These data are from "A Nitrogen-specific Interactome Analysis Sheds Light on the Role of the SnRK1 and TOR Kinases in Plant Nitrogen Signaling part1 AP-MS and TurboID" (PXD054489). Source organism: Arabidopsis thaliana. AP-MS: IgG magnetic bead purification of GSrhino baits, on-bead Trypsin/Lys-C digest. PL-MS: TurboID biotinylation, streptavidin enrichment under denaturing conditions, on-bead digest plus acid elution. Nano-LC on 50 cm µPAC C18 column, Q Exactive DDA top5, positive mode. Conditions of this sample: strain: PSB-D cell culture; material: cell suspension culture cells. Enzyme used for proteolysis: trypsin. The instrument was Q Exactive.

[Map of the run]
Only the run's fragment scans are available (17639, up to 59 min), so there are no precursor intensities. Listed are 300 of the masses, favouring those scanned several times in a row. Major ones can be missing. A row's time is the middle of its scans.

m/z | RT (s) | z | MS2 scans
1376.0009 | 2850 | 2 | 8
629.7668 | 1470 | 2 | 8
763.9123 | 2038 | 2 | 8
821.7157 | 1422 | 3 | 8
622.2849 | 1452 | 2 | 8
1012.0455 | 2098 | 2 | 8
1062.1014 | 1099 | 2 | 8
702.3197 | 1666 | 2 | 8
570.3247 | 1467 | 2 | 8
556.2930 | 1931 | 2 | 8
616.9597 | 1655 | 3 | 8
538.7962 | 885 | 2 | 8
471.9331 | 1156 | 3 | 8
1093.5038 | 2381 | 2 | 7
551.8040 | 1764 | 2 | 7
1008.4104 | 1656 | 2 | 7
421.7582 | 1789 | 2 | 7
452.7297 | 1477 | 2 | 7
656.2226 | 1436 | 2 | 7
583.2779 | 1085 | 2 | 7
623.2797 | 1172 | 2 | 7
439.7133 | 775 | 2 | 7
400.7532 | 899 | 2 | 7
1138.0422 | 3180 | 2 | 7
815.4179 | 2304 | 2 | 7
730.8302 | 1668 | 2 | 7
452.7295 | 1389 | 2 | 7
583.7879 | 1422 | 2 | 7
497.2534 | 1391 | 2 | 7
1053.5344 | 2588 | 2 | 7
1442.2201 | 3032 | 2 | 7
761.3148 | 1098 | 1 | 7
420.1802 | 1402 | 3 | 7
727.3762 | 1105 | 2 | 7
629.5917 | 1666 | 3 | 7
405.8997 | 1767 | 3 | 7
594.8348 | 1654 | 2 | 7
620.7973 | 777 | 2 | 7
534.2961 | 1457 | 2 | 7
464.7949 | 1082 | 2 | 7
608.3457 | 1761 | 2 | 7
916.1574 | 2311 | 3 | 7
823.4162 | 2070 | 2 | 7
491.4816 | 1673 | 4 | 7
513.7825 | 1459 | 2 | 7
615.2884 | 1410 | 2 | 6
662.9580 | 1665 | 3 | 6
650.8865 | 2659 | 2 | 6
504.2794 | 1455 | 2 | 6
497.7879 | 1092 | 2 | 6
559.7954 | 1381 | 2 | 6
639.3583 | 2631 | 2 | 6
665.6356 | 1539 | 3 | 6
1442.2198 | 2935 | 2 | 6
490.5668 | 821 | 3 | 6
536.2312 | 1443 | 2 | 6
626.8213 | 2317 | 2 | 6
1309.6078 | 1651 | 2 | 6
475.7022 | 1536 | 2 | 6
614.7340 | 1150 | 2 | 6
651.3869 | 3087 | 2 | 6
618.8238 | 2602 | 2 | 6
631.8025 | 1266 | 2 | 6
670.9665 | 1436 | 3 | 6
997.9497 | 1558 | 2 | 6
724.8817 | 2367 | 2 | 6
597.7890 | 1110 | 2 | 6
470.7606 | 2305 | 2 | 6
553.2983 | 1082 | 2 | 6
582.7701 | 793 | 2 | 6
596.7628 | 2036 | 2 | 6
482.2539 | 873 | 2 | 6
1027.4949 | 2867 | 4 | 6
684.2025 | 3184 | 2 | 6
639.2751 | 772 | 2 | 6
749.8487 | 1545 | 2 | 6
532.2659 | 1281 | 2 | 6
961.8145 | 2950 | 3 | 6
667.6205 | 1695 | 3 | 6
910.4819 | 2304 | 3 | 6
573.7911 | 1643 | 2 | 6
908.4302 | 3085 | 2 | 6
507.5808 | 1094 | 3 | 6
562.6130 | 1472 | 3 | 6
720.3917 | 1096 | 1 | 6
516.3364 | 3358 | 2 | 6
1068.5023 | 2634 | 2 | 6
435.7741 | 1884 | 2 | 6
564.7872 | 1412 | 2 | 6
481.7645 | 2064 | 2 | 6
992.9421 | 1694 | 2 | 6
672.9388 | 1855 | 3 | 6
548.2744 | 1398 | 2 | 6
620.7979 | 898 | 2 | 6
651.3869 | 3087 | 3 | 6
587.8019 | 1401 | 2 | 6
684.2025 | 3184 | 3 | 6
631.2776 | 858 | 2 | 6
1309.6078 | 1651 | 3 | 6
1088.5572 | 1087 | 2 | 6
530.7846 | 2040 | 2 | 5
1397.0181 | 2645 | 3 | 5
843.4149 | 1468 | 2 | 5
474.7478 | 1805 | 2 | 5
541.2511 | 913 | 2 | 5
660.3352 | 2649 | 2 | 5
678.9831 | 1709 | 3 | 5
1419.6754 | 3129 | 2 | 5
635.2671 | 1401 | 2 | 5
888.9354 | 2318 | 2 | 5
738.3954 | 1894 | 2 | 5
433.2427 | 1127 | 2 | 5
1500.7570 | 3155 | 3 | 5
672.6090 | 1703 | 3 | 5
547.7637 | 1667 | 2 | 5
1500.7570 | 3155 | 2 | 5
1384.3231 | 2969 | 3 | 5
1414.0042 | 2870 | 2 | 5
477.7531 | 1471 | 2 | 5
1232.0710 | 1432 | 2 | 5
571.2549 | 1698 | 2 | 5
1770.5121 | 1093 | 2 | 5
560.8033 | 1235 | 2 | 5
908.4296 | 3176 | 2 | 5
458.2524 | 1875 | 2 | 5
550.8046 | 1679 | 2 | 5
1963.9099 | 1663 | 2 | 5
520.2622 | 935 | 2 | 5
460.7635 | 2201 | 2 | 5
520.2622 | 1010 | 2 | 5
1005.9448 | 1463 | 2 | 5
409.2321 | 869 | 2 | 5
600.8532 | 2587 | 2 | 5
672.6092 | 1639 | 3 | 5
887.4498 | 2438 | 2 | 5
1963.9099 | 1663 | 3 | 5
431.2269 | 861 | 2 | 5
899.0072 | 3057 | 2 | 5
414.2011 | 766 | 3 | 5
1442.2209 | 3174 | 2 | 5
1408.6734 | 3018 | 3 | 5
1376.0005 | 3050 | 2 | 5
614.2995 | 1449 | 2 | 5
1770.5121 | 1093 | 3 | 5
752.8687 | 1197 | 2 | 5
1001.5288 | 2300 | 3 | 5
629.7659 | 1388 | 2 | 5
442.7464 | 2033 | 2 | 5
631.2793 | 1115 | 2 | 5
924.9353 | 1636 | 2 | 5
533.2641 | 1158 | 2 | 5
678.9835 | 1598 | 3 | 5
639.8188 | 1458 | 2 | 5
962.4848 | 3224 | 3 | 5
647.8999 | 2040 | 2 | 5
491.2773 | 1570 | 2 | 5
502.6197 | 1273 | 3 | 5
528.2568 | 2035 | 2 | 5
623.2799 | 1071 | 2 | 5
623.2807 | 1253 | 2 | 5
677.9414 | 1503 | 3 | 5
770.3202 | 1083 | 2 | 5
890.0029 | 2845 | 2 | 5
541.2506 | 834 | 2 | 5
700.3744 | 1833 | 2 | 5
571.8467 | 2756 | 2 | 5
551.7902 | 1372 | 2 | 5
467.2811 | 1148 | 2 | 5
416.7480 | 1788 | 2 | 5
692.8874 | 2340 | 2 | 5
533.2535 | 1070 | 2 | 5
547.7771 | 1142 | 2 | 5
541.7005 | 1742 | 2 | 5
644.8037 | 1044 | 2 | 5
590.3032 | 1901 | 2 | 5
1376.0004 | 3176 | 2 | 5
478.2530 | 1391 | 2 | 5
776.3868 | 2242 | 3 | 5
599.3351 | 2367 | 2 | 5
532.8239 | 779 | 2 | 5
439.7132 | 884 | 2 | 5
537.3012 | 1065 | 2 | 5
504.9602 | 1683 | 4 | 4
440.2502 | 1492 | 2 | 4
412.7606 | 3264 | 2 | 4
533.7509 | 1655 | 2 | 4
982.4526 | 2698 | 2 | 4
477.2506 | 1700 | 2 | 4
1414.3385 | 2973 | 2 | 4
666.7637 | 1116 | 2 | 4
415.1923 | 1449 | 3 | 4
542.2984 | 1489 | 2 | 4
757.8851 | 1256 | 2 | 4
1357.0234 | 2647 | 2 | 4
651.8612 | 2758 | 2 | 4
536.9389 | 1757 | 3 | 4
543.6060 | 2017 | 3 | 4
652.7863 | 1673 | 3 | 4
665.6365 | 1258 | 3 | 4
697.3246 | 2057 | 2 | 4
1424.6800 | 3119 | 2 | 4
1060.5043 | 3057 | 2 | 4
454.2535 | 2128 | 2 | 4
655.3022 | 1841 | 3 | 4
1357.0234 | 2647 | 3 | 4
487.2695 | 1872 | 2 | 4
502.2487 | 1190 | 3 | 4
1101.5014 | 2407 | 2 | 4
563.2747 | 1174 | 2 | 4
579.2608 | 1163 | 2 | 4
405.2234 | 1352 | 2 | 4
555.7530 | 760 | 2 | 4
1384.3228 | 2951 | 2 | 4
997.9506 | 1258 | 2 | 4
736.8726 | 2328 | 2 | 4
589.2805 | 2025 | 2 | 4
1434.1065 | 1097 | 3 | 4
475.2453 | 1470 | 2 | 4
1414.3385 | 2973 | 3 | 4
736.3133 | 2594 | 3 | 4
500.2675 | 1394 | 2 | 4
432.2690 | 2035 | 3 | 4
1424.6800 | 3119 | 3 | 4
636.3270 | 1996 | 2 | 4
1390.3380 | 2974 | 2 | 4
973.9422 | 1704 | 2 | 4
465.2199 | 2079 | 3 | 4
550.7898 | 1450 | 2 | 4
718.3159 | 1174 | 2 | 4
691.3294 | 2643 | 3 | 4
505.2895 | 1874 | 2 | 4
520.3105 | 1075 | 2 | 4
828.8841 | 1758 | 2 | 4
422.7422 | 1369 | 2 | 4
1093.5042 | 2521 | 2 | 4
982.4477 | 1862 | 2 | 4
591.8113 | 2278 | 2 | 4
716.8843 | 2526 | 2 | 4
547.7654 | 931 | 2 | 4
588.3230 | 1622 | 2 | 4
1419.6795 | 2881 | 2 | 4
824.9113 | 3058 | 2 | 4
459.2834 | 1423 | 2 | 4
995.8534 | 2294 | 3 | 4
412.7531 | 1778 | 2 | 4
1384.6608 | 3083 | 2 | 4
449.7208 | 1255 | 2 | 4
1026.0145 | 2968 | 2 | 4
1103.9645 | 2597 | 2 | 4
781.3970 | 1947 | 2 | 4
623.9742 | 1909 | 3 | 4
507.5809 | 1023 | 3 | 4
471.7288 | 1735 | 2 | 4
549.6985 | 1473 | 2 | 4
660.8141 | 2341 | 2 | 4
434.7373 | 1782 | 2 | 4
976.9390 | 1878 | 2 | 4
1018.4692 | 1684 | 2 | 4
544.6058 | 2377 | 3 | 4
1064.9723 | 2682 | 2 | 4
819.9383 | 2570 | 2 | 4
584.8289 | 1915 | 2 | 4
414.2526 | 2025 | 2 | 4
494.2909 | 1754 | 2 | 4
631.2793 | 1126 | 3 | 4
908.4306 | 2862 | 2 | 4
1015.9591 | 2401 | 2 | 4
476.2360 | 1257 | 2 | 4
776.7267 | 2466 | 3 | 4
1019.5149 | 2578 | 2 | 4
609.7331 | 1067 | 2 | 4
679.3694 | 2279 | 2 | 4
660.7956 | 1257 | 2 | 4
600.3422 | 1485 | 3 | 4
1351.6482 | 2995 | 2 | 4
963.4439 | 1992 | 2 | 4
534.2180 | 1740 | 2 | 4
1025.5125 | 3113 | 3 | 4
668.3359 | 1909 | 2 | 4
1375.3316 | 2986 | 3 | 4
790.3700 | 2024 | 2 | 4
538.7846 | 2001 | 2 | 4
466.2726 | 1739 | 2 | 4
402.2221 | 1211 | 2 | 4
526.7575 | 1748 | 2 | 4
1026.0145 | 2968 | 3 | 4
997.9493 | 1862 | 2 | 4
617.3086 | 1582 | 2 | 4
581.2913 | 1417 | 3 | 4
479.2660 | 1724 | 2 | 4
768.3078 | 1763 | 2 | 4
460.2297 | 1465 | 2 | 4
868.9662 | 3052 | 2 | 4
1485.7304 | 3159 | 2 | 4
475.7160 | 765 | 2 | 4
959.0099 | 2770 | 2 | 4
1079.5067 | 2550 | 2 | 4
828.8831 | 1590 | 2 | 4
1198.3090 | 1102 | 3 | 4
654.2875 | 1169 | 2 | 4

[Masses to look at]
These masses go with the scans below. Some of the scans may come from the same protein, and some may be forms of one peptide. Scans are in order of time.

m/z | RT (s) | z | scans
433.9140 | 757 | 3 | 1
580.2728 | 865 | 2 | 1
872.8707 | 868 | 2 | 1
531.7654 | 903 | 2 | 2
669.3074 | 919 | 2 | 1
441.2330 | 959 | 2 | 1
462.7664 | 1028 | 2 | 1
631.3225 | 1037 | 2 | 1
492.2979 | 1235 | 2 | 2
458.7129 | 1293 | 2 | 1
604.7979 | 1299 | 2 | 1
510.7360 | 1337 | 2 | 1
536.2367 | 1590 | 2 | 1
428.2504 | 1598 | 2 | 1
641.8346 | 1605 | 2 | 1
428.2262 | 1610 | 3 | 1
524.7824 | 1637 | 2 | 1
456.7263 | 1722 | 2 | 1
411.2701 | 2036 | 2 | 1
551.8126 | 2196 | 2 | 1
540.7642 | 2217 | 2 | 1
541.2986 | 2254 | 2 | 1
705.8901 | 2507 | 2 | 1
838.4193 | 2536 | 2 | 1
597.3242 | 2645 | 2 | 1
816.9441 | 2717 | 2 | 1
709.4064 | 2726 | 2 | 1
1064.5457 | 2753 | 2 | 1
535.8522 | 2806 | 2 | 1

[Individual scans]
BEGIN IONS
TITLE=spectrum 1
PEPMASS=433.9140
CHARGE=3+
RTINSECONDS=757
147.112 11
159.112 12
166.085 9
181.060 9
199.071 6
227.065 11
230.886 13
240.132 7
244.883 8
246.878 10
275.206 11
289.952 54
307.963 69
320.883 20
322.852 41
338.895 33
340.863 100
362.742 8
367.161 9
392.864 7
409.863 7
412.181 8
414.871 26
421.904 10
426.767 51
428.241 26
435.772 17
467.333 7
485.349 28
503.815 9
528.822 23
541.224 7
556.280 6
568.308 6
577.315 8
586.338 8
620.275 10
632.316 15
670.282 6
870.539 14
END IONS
Annotation:
* 147.112 = y1
* 275.206 = y2
* 485.349 = y4
* 870.539 = y7
* 435.772 = y7++
* 528.822 = y9++
* 586.338 = y10++
* 577.315 = b10++
* 467.333 = y4-H2O
* 362.742 = y6-NH3++
* 426.767 = y7-H2O++
* 227.065 = b2-NH3
* 412.181 = b4-H2O
* 541.224 = b5-H2O
* 568.308 = b10-H2O++
* 428.241 = p-NH3+++
Proposed peptide: QDSVEQKPLKK (0.99)
Protein: Tr-type G domain-containing protein (AXX17_At5g10290, A0A178UR52)

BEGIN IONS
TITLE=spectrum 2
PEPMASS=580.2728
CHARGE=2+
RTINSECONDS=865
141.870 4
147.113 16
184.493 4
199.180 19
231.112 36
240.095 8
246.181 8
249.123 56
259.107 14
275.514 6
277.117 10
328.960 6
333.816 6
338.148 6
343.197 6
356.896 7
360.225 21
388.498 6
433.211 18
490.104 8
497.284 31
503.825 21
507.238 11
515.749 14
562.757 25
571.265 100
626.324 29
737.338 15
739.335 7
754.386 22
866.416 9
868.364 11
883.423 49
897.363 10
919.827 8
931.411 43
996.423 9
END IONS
Annotation:
* 147.113 = y1
* 246.181 = y2
* 360.225 = y3
* 497.284 = y4
* 626.324 = y5
* 754.386 = y6
* 883.423 = y7
* 515.749 = y8++
* 277.117 = b2
* 343.197 = y3-NH3
* 433.211 = y7-H2O++
* 507.238 = y8-NH3++
* 259.107 = b2-H2O
* 249.123 = a2
* 571.265 = p-H2O++
Proposed peptide: EFEQEHNVK (0.99)
Protein: Tubulin--tyrosine ligase-like protein 12 SET-like domain-containing protein (C24_LOCUS6686, A0A5S9WV66)

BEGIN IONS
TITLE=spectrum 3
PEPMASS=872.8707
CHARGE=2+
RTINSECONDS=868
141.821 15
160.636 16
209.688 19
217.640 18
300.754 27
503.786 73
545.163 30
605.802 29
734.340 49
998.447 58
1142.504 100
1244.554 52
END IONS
Annotation:
* 734.340 = y6
* 998.447 = y8
* 1142.504 = y10
Proposed peptide: GDNNTTGSTYTSEQNR (0.60)
Protein: hypothetical protein (AT9943_LOCUS11292, A0A7G2EJ78), if the peptide is right

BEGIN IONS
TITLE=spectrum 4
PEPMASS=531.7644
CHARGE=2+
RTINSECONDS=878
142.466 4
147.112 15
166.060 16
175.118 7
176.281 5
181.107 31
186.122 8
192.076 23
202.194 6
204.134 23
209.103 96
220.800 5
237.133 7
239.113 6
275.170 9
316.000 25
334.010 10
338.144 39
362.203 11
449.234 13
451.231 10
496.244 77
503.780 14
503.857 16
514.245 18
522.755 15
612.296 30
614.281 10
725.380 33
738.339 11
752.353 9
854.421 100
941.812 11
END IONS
Annotation:
* 147.112 = y1
* 204.134 = y2
* 275.170 = y3
* 362.203 = y4
* 449.234 = y5
* 612.296 = y6
* 725.380 = y7
* 854.421 = y8
* 496.244 = y9++
* 209.103 = b2
* 338.144 = b3
* 451.231 = b4
* 186.122 = y2-H2O
* 181.107 = a2
* 522.755 = p-H2O++
Proposed peptide: AHELYSSAGK (0.99)
Protein: hypothetical protein (AT9943_LOCUS12798, A0A7G2EVC9)

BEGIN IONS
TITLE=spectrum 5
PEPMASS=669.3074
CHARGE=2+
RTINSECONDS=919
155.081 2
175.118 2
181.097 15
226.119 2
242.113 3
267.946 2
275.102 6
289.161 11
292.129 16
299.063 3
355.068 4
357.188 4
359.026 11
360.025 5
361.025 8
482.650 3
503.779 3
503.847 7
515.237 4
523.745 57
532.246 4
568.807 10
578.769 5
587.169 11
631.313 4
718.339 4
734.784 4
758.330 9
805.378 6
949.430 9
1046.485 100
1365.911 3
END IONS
Annotation:
* 175.118 = y1
* 289.161 = y2
* 532.246 = y4
* 631.313 = y5
* 718.339 = y6
* 805.378 = y7
* 949.430 = y9
* 1046.485 = y10
* 523.745 = y10++
* 292.129 = b2
* 515.237 = y10-NH3++
* 578.769 = y11-H2O++
* 275.102 = b2-NH3
* 155.081 = PG internal
* 226.119 = QP internal
* 242.113 = PGS internal
Proposed peptide: YQPGSSSVQDNR (0.99)
Protein: Plant UBX domain-containing protein 9 (PUX9, Q4V3D3)

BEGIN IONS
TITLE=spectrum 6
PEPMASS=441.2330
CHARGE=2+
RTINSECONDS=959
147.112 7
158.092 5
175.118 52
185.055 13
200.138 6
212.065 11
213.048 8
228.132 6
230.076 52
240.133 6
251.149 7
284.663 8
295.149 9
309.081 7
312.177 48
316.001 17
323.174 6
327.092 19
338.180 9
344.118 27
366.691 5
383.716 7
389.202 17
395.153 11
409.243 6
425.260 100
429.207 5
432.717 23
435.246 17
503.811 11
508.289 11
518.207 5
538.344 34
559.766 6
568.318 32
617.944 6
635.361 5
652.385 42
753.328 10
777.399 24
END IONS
Annotation:
* 175.118 = y1
* 312.177 = y2
* 425.260 = y3
* 538.344 = y4
* 652.385 = y5
* 383.716 = y6++
* 230.076 = b2
* 344.118 = b3
* 158.092 = y1-NH3
* 295.149 = y2-NH3
* 635.361 = y5-NH3
* 212.065 = b2-H2O
* 213.048 = b2-NH3
* 327.092 = b3-NH3
* 432.717 = p-NH3++
* 200.138 = NI-CO internal
* 228.132 = NI internal
* 251.149 = IH internal
Proposed peptide: DNNIIHR (0.99)
Protein: Serine/threonine-protein kinase ATG1b (ATG1B, F4JBP3) (or a close relative)

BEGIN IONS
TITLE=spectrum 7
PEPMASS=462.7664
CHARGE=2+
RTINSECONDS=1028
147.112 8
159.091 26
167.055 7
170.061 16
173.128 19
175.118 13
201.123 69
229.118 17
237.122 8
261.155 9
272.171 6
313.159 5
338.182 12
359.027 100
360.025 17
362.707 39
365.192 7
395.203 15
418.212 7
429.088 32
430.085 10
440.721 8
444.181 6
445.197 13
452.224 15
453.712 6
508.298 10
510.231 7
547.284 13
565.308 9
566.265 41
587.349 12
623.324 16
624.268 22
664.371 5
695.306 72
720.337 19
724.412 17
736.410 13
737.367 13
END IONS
Annotation:
* 147.112 = y1
* 261.155 = y2
* 587.349 = y5
* 724.412 = y6
* 362.707 = y6++
* 201.123 = b2
* 338.182 = b3
* 452.224 = b4
* 565.308 = b5
* 664.371 = b6
* 173.128 = a2
* 365.192 = IHN internal
Proposed peptide: SIHNLVNK (0.99)
Protein: Tubulin--tyrosine ligase-like protein 12 SET-like domain-containing protein (C24_LOCUS6686, A0A5S9WV66)

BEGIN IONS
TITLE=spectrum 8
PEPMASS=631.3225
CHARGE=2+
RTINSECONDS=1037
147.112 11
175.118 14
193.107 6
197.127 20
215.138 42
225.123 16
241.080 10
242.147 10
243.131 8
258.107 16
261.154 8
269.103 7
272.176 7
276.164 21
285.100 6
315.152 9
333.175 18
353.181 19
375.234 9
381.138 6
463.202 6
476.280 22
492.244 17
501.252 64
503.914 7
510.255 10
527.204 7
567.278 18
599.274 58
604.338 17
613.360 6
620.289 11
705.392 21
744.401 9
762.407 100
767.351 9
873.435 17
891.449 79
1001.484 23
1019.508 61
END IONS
Annotation:
* 175.118 = y1
* 276.164 = y2
* 375.234 = y3
* 476.280 = y4
* 604.338 = y5
* 705.392 = y6
* 762.407 = y7
* 891.449 = y8
* 1019.508 = y9
* 510.255 = y9++
* 243.131 = b2
* 744.401 = y7-H2O
* 873.435 = y8-H2O
* 501.252 = y9-H2O++
* 225.123 = b2-H2O
* 353.181 = b3-H2O
* 215.138 = a2
* 242.147 = IQ internal
* 258.107 = QE internal
Proposed peptide: EIQEGTQTVTR (0.99)
Protein: Disease resistance protein (TIR-NBS class) (At4g09420, Q9M0Q0)

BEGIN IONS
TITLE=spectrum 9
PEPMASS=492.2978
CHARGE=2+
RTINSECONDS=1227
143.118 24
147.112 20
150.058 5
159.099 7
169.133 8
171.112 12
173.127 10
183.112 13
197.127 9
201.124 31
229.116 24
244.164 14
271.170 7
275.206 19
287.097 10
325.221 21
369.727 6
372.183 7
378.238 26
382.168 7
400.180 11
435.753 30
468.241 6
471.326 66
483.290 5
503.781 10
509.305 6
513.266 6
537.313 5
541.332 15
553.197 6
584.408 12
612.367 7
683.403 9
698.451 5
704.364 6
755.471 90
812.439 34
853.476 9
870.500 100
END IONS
Annotation:
* 147.112 = y1
* 275.206 = y2
* 471.326 = y4
* 584.408 = y5
* 698.451 = y6
* 755.471 = y7
* 378.238 = y7++
* 870.500 = y8
* 435.753 = y8++
* 229.116 = b2
* 400.180 = b4
* 513.266 = b5
* 369.727 = y7-NH3++
* 853.476 = y8-NH3
* 382.168 = b4-H2O
* 201.124 = a2
* 372.183 = a4
* 483.290 = p-H2O++
* 169.133 = PV-CO internal
* 197.127 = PV internal
* 287.097 = DGN internal
* 325.221 = PVK internal
Proposed peptide: LDGNLPVKK (0.99)
Protein: Phosphatidylinositol 3-kinase VPS34 (VPS34, P42339)

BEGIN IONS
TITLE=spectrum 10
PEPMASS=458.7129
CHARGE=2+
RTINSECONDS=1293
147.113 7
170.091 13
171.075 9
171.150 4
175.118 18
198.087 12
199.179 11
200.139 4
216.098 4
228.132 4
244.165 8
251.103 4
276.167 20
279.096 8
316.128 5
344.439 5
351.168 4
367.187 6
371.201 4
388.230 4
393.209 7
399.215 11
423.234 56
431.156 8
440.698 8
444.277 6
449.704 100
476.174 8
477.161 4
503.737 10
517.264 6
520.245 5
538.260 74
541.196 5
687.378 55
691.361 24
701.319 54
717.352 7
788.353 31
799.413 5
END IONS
Annotation:
* 175.118 = y1
* 276.167 = y2
* 423.234 = y3
* 538.260 = y4
* 701.319 = y5
* 351.168 = y5++
* 788.353 = y6
* 216.098 = b2
* 520.245 = y4-H2O
* 198.087 = b2-H2O
* 476.174 = b4-H2O
* 477.161 = b4-NH3
* 449.704 = p-H2O++
* 251.103 = SY internal
* 279.096 = YD internal
Proposed peptide: QSYDFTR (0.99)
Protein: Serine/threonine-protein kinase ATG1b (ATG1B, F4JBP3)

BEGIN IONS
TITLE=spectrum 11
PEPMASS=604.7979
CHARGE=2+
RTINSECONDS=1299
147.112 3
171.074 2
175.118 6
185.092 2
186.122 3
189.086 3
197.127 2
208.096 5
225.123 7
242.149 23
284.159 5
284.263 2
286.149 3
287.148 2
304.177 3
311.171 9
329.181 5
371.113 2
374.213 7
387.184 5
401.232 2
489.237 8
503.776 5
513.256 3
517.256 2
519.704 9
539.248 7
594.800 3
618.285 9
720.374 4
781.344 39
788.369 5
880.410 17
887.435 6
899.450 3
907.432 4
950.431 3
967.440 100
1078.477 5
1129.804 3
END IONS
Annotation:
* 175.118 = y1
* 374.213 = y3
* 489.237 = y4
* 618.285 = y5
* 781.344 = y6
* 880.410 = y7
* 967.440 = y8
* 242.149 = b2
* 329.181 = b3
* 286.149 = y2-NH3
* 1078.477 = y9-NH3
* 539.248 = y9-H2O++
* 225.123 = b2-NH3
* 311.171 = b3-H2O
Proposed peptide: LQSVYEDAQR (0.99)
Protein: hypothetical protein (AT9943_LOCUS11292, A0A7G2EJ78)

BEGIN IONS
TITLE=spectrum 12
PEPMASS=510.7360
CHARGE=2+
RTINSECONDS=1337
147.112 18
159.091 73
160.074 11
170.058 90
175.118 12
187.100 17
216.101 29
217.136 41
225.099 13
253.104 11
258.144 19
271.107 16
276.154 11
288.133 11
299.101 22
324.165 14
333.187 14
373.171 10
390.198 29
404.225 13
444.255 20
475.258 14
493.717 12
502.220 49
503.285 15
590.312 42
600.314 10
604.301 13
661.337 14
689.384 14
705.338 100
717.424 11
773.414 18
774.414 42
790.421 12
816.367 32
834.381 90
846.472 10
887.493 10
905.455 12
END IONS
Annotation:
* 147.112 = y1
* 276.154 = y2
* 390.198 = y3
* 503.285 = y4
* 590.312 = y5
* 705.338 = y6
* 834.381 = y7
* 258.144 = y2-H2O
* 373.171 = y3-NH3
* 816.367 = y7-H2O
* 288.133 = a2
* 502.220 = p-NH3++
* 159.091 = imm. W
Proposed peptide: WEDSLNEK (0.99)
Protein: DUF676 domain-containing protein (Q9LU56)
Apparently also in the isolation window: SHVIYAEEEAAGTR [z=3] - y1 175.118, b2 225.099, b3 324.165, y3 333.187, y4 404.225, y5 475.258, b5 600.314, y6 604.301

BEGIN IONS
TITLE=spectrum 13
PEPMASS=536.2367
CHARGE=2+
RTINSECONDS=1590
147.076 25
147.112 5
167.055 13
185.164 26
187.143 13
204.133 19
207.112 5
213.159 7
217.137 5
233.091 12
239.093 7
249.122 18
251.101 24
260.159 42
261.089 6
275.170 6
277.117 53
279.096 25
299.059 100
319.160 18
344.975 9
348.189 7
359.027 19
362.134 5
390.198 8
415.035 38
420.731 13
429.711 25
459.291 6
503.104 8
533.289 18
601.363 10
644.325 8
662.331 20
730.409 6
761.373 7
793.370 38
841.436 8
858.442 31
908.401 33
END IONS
Annotation:
* 147.112 = y1
* 204.133 = y2
* 319.160 = y3
* 533.289 = y5
* 662.331 = y6
* 793.370 = y7
* 908.401 = y8
* 279.096 = b2
* 644.325 = y6-H2O
* 261.089 = b2-H2O
* 251.101 = a2
* 362.134 = MET internal
Proposed peptide: YDMETIDGK (0.99)
Protein: Tubulin--tyrosine ligase-like protein 12 SET-like domain-containing protein (C24_LOCUS6686, A0A5S9WV66)

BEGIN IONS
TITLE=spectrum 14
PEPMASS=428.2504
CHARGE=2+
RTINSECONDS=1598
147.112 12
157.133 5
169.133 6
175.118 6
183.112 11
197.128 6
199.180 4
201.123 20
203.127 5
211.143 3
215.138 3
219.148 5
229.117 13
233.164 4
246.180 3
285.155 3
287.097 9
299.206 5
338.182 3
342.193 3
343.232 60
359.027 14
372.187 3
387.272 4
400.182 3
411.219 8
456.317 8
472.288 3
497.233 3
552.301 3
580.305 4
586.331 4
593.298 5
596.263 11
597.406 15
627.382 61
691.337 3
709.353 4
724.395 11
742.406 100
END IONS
Relative to scan 9, this peptide measures about 128.09 Da lighter. Recurring here: scan 9's b2, b4 and y1. Shifted by that mass: that scan's y4 to 343.232 (y3 here), y5 to 456.317 (y4 here), y7 to 627.382 (y6 here), y8 to 742.406 (y7 here).
Annotation:
* 147.112 = y1
* 246.180 = y2
* 343.232 = y3
* 456.317 = y4
* 627.382 = y6
* 742.406 = y7
* 229.117 = b2
* 400.182 = b4
* 724.395 = y7-H2O
* 593.298 = b6-NH3
* 201.123 = a2
* 372.187 = a4
* 169.133 = PV-CO internal
* 197.128 = PV internal
* 211.143 = LP internal
* 285.155 = GNL internal
* 287.097 = DGN internal
Proposed peptide: LDGNLPVK (0.99)
Protein: Phosphatidylinositol 3-kinase VPS34 (VPS34, P42339)

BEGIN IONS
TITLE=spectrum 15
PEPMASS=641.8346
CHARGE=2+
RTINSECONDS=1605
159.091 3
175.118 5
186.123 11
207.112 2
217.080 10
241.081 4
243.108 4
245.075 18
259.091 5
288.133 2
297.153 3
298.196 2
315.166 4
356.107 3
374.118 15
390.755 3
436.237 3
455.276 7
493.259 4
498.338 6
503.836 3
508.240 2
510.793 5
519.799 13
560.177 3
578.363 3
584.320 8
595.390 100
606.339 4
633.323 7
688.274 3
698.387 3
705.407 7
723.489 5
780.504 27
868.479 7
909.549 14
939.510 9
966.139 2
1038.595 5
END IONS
Annotation:
* 175.118 = y1
* 498.338 = y4
* 595.390 = y5
* 298.196 = y5++
* 723.489 = y6
* 780.504 = y7
* 390.755 = y7++
* 909.549 = y8
* 455.276 = y8++
* 1038.595 = y9
* 519.799 = y9++
* 584.320 = y10++
* 245.075 = b2
* 374.118 = b3
* 560.177 = b5
* 688.274 = b6
* 578.363 = y5-NH3
* 510.793 = y9-H2O++
* 356.107 = b3-H2O
* 217.080 = a2
* 633.323 = p-NH3++
* 186.123 = GK internal
* 241.081 = EE-H2O internal
* 259.091 = EE internal
* 297.153 = EGK-H2O internal
* 315.166 = EGK internal
Proposed peptide: DEEEGKPPLLR (0.99)
Protein: DUF676 domain-containing protein (Q9LU56)
Apparently also in the isolation window: VNQAYVIGTSTK [z=2] - y4 436.237, y5 493.259, y6 606.339, y7 705.407, y8 868.479, y9 939.510

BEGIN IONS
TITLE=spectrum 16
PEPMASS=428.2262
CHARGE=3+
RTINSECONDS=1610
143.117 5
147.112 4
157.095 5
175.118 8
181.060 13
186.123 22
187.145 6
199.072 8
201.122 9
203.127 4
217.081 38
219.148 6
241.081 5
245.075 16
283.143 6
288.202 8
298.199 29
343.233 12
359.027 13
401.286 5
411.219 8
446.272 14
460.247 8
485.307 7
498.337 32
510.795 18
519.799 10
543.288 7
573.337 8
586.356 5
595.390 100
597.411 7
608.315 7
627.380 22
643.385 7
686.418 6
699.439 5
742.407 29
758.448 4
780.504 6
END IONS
Same neutral mass as scan 15, at another charge and at about the same time. Recurring here: that scan's b2, y1, y4, y5, y5++, y7 and y9++.
Annotation:
* 175.118 = y1
* 288.202 = y2
* 401.286 = y3
* 498.337 = y4
* 595.390 = y5
* 298.199 = y5++
* 780.504 = y7
* 519.799 = y9++
* 245.075 = b2
* 446.272 = y8-H2O++
* 510.795 = y9-H2O++
* 217.081 = a2
* 186.123 = GK internal
Proposed peptide: DEEEGKPPLLR (0.99)
Protein: DUF676 domain-containing protein (Q9LU56)

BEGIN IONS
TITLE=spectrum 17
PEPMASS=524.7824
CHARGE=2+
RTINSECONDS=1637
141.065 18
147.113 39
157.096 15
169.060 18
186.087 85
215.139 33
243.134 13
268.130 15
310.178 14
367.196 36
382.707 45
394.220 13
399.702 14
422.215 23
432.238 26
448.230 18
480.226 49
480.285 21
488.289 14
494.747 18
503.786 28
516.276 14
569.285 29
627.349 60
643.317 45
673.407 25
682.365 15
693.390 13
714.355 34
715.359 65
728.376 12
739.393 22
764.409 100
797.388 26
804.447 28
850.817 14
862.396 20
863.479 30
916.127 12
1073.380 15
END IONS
Annotation:
* 147.113 = y1
* 310.178 = y2
* 367.196 = y3
* 480.285 = y4
* 627.349 = y5
* 764.409 = y6
* 382.707 = y6++
* 863.479 = y7
* 432.238 = y7++
* 186.087 = b2
* 422.215 = b4
* 569.285 = b5
* 682.365 = b6
* 739.393 = b7
* 169.060 = b2-NH3
* 268.130 = b3-NH3
* 394.220 = a4
* 516.276 = p-NH3++
Proposed peptide: ANVHFIGYK (0.99)
Protein: Histone deacetylase HDT2 (HDT2, Q56WH4)

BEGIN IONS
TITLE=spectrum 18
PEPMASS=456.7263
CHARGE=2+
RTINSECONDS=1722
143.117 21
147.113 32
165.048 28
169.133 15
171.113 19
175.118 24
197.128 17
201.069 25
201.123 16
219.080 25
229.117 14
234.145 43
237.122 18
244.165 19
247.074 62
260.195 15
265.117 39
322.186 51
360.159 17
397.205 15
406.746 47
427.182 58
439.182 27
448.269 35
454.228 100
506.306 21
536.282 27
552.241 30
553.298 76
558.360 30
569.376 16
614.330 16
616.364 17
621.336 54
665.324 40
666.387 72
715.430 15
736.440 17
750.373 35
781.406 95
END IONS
Annotation:
* 147.113 = y1
* 234.145 = y2
* 397.205 = y3
* 454.228 = y4
* 553.298 = y5
* 666.387 = y6
* 781.406 = y7
* 247.074 = b2
* 360.159 = b3
* 219.080 = a2
* 201.123 = DI-CO internal
* 229.117 = DI internal
Proposed peptide: MDIVGYSK (0.99)
Protein: Tr-type G domain-containing protein (AXX17_At5g10290, A0A178UR52)

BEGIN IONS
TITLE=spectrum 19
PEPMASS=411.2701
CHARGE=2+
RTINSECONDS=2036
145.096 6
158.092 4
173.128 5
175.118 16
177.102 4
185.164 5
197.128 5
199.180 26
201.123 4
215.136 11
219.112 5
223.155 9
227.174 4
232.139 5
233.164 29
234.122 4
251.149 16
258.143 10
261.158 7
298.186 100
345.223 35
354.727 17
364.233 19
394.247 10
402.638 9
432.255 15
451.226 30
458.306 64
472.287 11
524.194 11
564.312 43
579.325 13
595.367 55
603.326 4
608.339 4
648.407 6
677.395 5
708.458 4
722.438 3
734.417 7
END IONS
Annotation:
* 175.118 = y1
* 232.139 = y2
* 345.223 = y3
* 458.306 = y4
* 595.367 = y5
* 298.186 = y5++
* 354.727 = y6++
* 227.174 = b2
* 364.233 = b3
* 158.092 = y1-NH3
* 199.180 = a2
* 223.155 = LH-CO internal
* 251.149 = LH internal
Proposed peptide: LLHLLGR (0.98)
Protein: Tr-type G domain-containing protein (AXX17_At5g10290, A0A178UR52)

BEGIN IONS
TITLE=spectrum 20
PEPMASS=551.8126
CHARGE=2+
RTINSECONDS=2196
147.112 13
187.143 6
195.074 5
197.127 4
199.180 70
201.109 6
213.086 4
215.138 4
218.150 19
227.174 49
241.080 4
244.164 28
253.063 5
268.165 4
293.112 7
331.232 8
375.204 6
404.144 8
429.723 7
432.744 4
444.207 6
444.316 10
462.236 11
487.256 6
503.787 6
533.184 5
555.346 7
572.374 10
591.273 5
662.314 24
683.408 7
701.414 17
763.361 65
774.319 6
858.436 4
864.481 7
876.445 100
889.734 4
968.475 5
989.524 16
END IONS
Annotation:
* 147.112 = y1
* 244.164 = y2
* 375.204 = y3
* 462.236 = y4
* 591.273 = y5
* 662.314 = y6
* 763.361 = y7
* 876.445 = y8
* 989.524 = y9
* 227.174 = b2
* 858.436 = y8-H2O
* 429.723 = y8-H2O++
* 199.180 = a2
* 187.143 = LT-CO internal
* 197.127 = LT-H2O internal
* 215.138 = LT internal
Proposed peptide: LLLTAESMPK (0.99)
Protein: Tubulin--tyrosine ligase-like protein 12 SET-like domain-containing protein (C24_LOCUS6686, A0A5S9WV66)

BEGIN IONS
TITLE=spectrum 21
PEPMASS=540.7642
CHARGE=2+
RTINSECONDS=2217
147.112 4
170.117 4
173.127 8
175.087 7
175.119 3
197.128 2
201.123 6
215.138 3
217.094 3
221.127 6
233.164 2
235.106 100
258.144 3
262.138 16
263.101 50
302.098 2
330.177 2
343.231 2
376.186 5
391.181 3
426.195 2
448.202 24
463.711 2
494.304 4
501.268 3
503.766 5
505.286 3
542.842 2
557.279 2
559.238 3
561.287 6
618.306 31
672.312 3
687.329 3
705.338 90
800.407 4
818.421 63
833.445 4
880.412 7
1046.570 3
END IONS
Annotation:
* 147.112 = y1
* 262.138 = y2
* 391.181 = y3
* 448.202 = y4
* 561.287 = y5
* 618.306 = y6
* 705.338 = y7
* 818.421 = y8
* 263.101 = b2
* 376.186 = b3
* 687.329 = y7-H2O
* 800.407 = y8-H2O
* 235.106 = a2
* 173.127 = LS-CO internal
* 201.123 = LS internal
* 258.144 = LSG internal
* 302.098 = GED internal
Proposed peptide: DFLSGIGEDK (0.99)
Protein: Tubulin--tyrosine ligase-like protein 12 SET-like domain-containing protein (C24_LOCUS6686, A0A5S9WV66)

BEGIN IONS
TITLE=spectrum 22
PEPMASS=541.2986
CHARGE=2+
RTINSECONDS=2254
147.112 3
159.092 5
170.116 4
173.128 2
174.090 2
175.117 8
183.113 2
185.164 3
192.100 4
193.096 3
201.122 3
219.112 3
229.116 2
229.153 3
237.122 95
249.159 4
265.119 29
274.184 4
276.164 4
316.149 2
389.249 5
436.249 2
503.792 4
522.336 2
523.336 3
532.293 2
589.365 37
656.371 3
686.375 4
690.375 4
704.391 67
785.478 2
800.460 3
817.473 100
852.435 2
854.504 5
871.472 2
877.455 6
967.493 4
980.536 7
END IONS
Annotation:
* 175.117 = y1
* 276.164 = y2
* 389.249 = y3
* 589.365 = y5
* 704.391 = y6
* 817.473 = y7
* 980.536 = y8
* 265.119 = b2
* 686.375 = y6-H2O
* 237.122 = a2
* 532.293 = p-H2O++
* 173.128 = SL-CO internal
* 183.113 = SL-H2O internal
* 201.122 = SL internal
* 229.116 = ID internal
* 316.149 = IDS internal
Proposed peptide: TYIDSLITR (0.99)
Protein: Serine/threonine-protein kinase ATG1b (ATG1B, F4JBP3)

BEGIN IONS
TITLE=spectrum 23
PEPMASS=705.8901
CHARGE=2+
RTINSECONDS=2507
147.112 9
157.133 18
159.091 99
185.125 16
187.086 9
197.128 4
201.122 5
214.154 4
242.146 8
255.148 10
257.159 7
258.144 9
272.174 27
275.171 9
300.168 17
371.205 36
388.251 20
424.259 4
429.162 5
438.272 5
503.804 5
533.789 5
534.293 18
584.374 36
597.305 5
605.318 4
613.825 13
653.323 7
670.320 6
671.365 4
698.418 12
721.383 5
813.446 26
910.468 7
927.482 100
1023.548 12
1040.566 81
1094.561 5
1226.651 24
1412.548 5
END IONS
Annotation:
* 147.112 = y1
* 275.171 = y2
* 388.251 = y3
* 584.374 = y5
* 698.418 = y6
* 813.446 = y7
* 927.482 = y8
* 1040.566 = y9
* 1226.651 = y10
* 613.825 = y10++
* 185.125 = b2
* 371.205 = b3
* 257.159 = y2-H2O
* 258.144 = y2-NH3
* 910.468 = y8-NH3
* 1023.548 = y9-NH3
* 605.318 = y10-NH3++
* 157.133 = a2
* 197.128 = PV internal
* 272.174 = LW-CO internal
* 300.168 = LW internal
* 438.272 = PVLQ internal
* 159.091 = imm. W
Proposed peptide: ALWLNDNPVLQK (0.99)
Protein: Tubulin--tyrosine ligase-like protein 12 SET-like domain-containing protein (C24_LOCUS6686, A0A5S9WV66)

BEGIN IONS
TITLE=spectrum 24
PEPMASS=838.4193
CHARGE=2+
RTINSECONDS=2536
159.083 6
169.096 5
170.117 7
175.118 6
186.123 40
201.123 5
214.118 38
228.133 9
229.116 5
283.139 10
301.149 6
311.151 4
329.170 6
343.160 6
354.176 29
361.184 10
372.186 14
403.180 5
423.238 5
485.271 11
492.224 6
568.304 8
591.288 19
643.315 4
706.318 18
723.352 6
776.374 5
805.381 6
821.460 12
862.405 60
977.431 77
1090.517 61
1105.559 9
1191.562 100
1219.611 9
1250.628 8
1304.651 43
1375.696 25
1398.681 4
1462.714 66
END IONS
Annotation:
* 175.118 = y1
* 361.184 = y3
* 492.224 = y4
* 591.288 = y5
* 706.318 = y6
* 805.381 = y7
* 862.405 = y8
* 977.431 = y9
* 1090.517 = y10
* 1191.562 = y11
* 1304.651 = y12
* 1462.714 = y14
* 214.118 = b2
* 301.149 = b3
* 372.186 = b4
* 485.271 = b5
* 723.352 = y14-NH3++
* 283.139 = b3-H2O
* 354.176 = b4-H2O
* 568.304 = b6-H2O
* 186.123 = a2
* 201.123 = LD-CO internal
* 229.116 = LD internal
Proposed peptide: NVSALTLDGVDVMGER (0.99)
Protein: DUF676 domain-containing protein (Q9LU56)

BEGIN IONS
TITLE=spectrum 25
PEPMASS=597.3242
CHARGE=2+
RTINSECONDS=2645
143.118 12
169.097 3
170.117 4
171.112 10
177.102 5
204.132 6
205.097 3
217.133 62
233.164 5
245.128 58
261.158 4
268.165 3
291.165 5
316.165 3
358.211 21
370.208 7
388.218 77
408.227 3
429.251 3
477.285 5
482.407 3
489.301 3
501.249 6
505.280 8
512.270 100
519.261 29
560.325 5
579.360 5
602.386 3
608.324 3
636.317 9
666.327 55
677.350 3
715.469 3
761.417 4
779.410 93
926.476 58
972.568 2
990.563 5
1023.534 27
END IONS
Annotation:
* 204.132 = y2
* 291.165 = y3
* 388.218 = y4
* 519.261 = y5
* 666.327 = y6
* 779.410 = y7
* 926.476 = y8
* 1023.534 = y9
* 512.270 = y9++
* 171.112 = b2
* 268.165 = b3
* 370.208 = y4-H2O
* 501.249 = y5-H2O
* 143.118 = a2
* 169.097 = AP internal
* 217.133 = PF-CO internal
* 233.164 = FL-CO internal
* 245.128 = PF internal
* 261.158 = FL internal
* 316.165 = APF internal
* 358.211 = PFL internal
* 408.227 = FLF internal
* 429.251 = APFL internal
* 505.280 = PFLF internal
* 636.317 = PFLFM internal
Proposed peptide: VAPFLFMPSGK (0.99)
Protein: Tubulin--tyrosine ligase-like protein 12 SET-like domain-containing protein (C24_LOCUS6686, A0A5S9WV66)

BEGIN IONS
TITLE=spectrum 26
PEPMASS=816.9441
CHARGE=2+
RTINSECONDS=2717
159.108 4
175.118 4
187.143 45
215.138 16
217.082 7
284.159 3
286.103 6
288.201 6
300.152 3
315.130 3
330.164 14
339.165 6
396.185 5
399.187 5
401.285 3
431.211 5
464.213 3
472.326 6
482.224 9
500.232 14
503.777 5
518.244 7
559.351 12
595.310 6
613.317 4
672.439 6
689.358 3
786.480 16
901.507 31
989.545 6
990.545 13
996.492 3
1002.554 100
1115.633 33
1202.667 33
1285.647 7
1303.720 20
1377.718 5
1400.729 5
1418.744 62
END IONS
Annotation:
* 175.118 = y1
* 288.201 = y2
* 401.285 = y3
* 472.326 = y4
* 559.351 = y5
* 672.439 = y6
* 786.480 = y7
* 901.507 = y8
* 1002.554 = y9
* 1115.633 = y10
* 1202.667 = y11
* 1303.720 = y12
* 1418.744 = y13
* 215.138 = b2
* 330.164 = b3
* 431.211 = b4
* 518.244 = b5
* 1400.729 = y13-H2O
* 500.232 = b5-H2O
* 613.317 = b6-H2O
* 187.143 = a2
* 217.082 = DT internal
Proposed peptide: TIDTSITDNLSAIIR (0.99)
Protein: Tubulin--tyrosine ligase-like protein 12 SET-like domain-containing protein (C24_LOCUS6686, A0A5S9WV66)

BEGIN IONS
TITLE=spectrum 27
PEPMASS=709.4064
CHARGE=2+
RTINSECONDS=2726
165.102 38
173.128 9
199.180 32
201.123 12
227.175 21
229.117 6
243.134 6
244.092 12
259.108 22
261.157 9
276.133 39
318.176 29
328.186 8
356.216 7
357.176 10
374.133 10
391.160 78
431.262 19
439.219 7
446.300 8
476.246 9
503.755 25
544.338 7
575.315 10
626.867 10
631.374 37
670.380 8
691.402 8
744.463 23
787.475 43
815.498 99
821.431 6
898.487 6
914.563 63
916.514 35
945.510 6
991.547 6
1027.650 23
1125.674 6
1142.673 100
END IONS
Annotation:
* 261.157 = y2
* 318.176 = y3
* 431.262 = y4
* 544.338 = y5
* 631.374 = y6
* 744.463 = y7
* 815.498 = y8
* 914.563 = y9
* 1027.650 = y10
* 1142.673 = y11
* 276.133 = b2
* 391.160 = b3
* 626.867 = y12-H2O++
* 259.108 = b2-NH3
* 374.133 = b3-NH3
* 173.128 = LS-CO internal
* 199.180 = LI-CO internal
* 201.123 = LS internal
* 227.175 = LI internal
* 229.117 = DL internal
* 244.092 = QD internal
* 328.186 = DLV internal
* 357.176 = QDL internal
Proposed peptide: FQDLVALSLIGNK (0.99)
Protein: Tubulin--tyrosine ligase-like protein 12 SET-like domain-containing protein (C24_LOCUS6686, A0A5S9WV66)

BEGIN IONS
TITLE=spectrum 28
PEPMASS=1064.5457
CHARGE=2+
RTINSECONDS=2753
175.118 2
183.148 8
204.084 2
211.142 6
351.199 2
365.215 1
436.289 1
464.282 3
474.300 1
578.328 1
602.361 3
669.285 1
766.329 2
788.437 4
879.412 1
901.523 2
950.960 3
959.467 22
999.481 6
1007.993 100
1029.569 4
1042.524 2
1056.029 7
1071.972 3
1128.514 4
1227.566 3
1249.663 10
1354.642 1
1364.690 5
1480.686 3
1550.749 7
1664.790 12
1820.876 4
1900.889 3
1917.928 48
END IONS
Annotation:
* 175.118 = y1
* 474.300 = y4
* 602.361 = y5
* 788.437 = y6
* 901.523 = y7
* 1029.569 = y8
* 1249.663 = y10
* 1364.690 = y11
* 1550.749 = y13
* 1664.790 = y14
* 1820.876 = y16
* 1917.928 = y17
* 959.467 = y17++
* 1007.993 = y18++
* 211.142 = b2
* 365.215 = b4
* 464.282 = b5
* 578.328 = b6
* 879.412 = b9
* 1227.566 = b12
* 1900.889 = y17-NH3
* 950.960 = y17-NH3++
* 999.481 = y18-NH3++
* 183.148 = a2
* 436.289 = a5
* 1056.029 = p-NH3++
* 351.199 = PPGV internal
Proposed peptide: LPPGVNGEDGYQLWQSLVR (0.99)
Protein: Phosphatidylinositol 3-kinase VPS34 (VPS34, P42339)

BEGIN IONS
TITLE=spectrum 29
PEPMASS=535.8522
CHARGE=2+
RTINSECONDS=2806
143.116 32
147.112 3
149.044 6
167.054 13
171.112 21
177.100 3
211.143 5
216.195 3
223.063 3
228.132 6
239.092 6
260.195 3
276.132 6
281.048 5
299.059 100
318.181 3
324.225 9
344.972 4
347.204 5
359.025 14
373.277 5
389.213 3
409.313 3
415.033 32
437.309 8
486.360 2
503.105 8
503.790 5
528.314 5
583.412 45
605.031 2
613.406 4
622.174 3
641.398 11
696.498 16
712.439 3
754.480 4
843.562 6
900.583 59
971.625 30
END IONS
Annotation:
* 147.112 = y1
* 260.195 = y2
* 373.277 = y3
* 486.360 = y4
* 583.412 = y5
* 696.498 = y6
* 843.562 = y7
* 900.583 = y8
* 971.625 = y9
* 171.112 = b2
* 228.132 = b3
* 143.116 = a2
* 211.143 = LP internal
* 276.132 = AGF internal
* 318.181 = GFL internal
* 324.225 = LPL internal
* 389.213 = AGFL internal
* 437.309 = LPLL internal
Proposed peptide: VAGFLPLLLK (0.99)
Protein: Disease resistance protein (TIR-NBS class) (At4g09420, Q9M0Q0)

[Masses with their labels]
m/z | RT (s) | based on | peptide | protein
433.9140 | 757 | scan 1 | QDSVEQKPLKK | Tr-type G domain-containing protein (A0A178UR52)
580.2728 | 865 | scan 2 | EFEQEHNVK | Tubulin--tyrosine ligase-like protein 12 SET-like domain-containing protein (A0A5S9WV66)
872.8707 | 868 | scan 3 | GDNNTTGSTYTSEQNR (uncertain) | hypothetical protein (A0A7G2EJ78), if the peptide is right
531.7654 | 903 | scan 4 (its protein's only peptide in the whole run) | AHELYSSAGK | hypothetical protein (A0A7G2EVC9) (rests on one peptide)
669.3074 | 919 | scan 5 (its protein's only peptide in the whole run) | YQPGSSSVQDNR | PUX9 (rests on one peptide)
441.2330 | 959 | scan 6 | DNNIIHR | ATG1B (or a close relative)
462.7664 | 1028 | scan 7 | SIHNLVNK | Tubulin--tyrosine ligase-like protein 12 SET-like domain-containing protein (A0A5S9WV66)
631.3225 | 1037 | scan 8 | EIQEGTQTVTR | Disease resistance protein (TIR-NBS class) (Q9M0Q0)
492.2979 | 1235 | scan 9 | LDGNLPVKK | VPS34
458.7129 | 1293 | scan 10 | QSYDFTR | ATG1B
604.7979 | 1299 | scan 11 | LQSVYEDAQR | hypothetical protein (A0A7G2EJ78)
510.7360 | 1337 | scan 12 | WEDSLNEK | DUF676 domain-containing protein (Q9LU56)
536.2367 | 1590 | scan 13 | YDMETIDGK | Tubulin--tyrosine ligase-like protein 12 SET-like domain-containing protein (A0A5S9WV66)
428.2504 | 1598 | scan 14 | LDGNLPVK | VPS34
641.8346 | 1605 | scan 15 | DEEEGKPPLLR | DUF676 domain-containing protein (Q9LU56)
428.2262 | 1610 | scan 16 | DEEEGKPPLLR | DUF676 domain-containing protein (Q9LU56)
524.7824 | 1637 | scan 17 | ANVHFIGYK | HDT2
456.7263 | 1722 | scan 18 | MDIVGYSK | Tr-type G domain-containing protein (A0A178UR52)
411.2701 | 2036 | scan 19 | LLHLLGR | Tr-type G domain-containing protein (A0A178UR52)
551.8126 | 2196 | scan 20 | LLLTAESMPK | Tubulin--tyrosine ligase-like protein 12 SET-like domain-containing protein (A0A5S9WV66)
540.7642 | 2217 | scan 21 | DFLSGIGEDK | Tubulin--tyrosine ligase-like protein 12 SET-like domain-containing protein (A0A5S9WV66)
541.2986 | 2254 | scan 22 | TYIDSLITR | ATG1B
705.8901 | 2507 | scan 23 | ALWLNDNPVLQK | Tubulin--tyrosine ligase-like protein 12 SET-like domain-containing protein (A0A5S9WV66)
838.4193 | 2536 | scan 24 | NVSALTLDGVDVMGER | DUF676 domain-containing protein (Q9LU56)
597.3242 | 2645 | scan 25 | VAPFLFMPSGK | Tubulin--tyrosine ligase-like protein 12 SET-like domain-containing protein (A0A5S9WV66)
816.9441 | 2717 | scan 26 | TIDTSITDNLSAIIR | Tubulin--tyrosine ligase-like protein 12 SET-like domain-containing protein (A0A5S9WV66)
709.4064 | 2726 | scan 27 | FQDLVALSLIGNK | Tubulin--tyrosine ligase-like protein 12 SET-like domain-containing protein (A0A5S9WV66)
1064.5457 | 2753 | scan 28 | LPPGVNGEDGYQLWQSLVR | VPS34
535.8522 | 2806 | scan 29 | VAGFLPLLLK | Disease resistance protein (TIR-NBS class) (Q9M0Q0)

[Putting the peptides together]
- Scans 1, 18 and 19: 3 peptides of Tr-type G domain-containing protein (AXX17_At5g10290, A0A178UR52). These scans cover residues 198-208, 330-336 and 459-466 of its 738 residues.
- Scans 2, 7, 13, 20, 21, 23, 25, 26 and 27: 9 peptides of Tubulin--tyrosine ligase-like protein 12 SET-like domain-containing protein (C24_LOCUS6686, A0A5S9WV66). These scans cover residues 59-68, 167-179, 198-209, 274-281, 429-439, 464-473, 647-661, 750-758 and 822-830 of its 857 residues.
- Scans 6, 10 and 22: 3 peptides of Serine/threonine-protein kinase ATG1b (ATG1B, F4JBP3). These scans cover residues 135-141, 281-287 and 687-695 of its 711 residues. 1 of the peptides could also come from a close relative.
- Scans 8 and 29: 2 peptides of Disease resistance protein (TIR-NBS class) (At4g09420, Q9M0Q0). These scans cover residues 284-294 and 398-407 of its 457 residues.
- Scans 9, 14 and 28: 3 peptides of Phosphatidylinositol 3-kinase VPS34 (VPS34, P42339). These scans cover residues 25-33 and 453-471 of its 814 residues.
- Scans 12, 15, 16 and 24: 3 peptides of DUF676 domain-containing protein (Q9LU56). These scans cover residues 73-88, 206-216 and 263-270 of its 360 residues.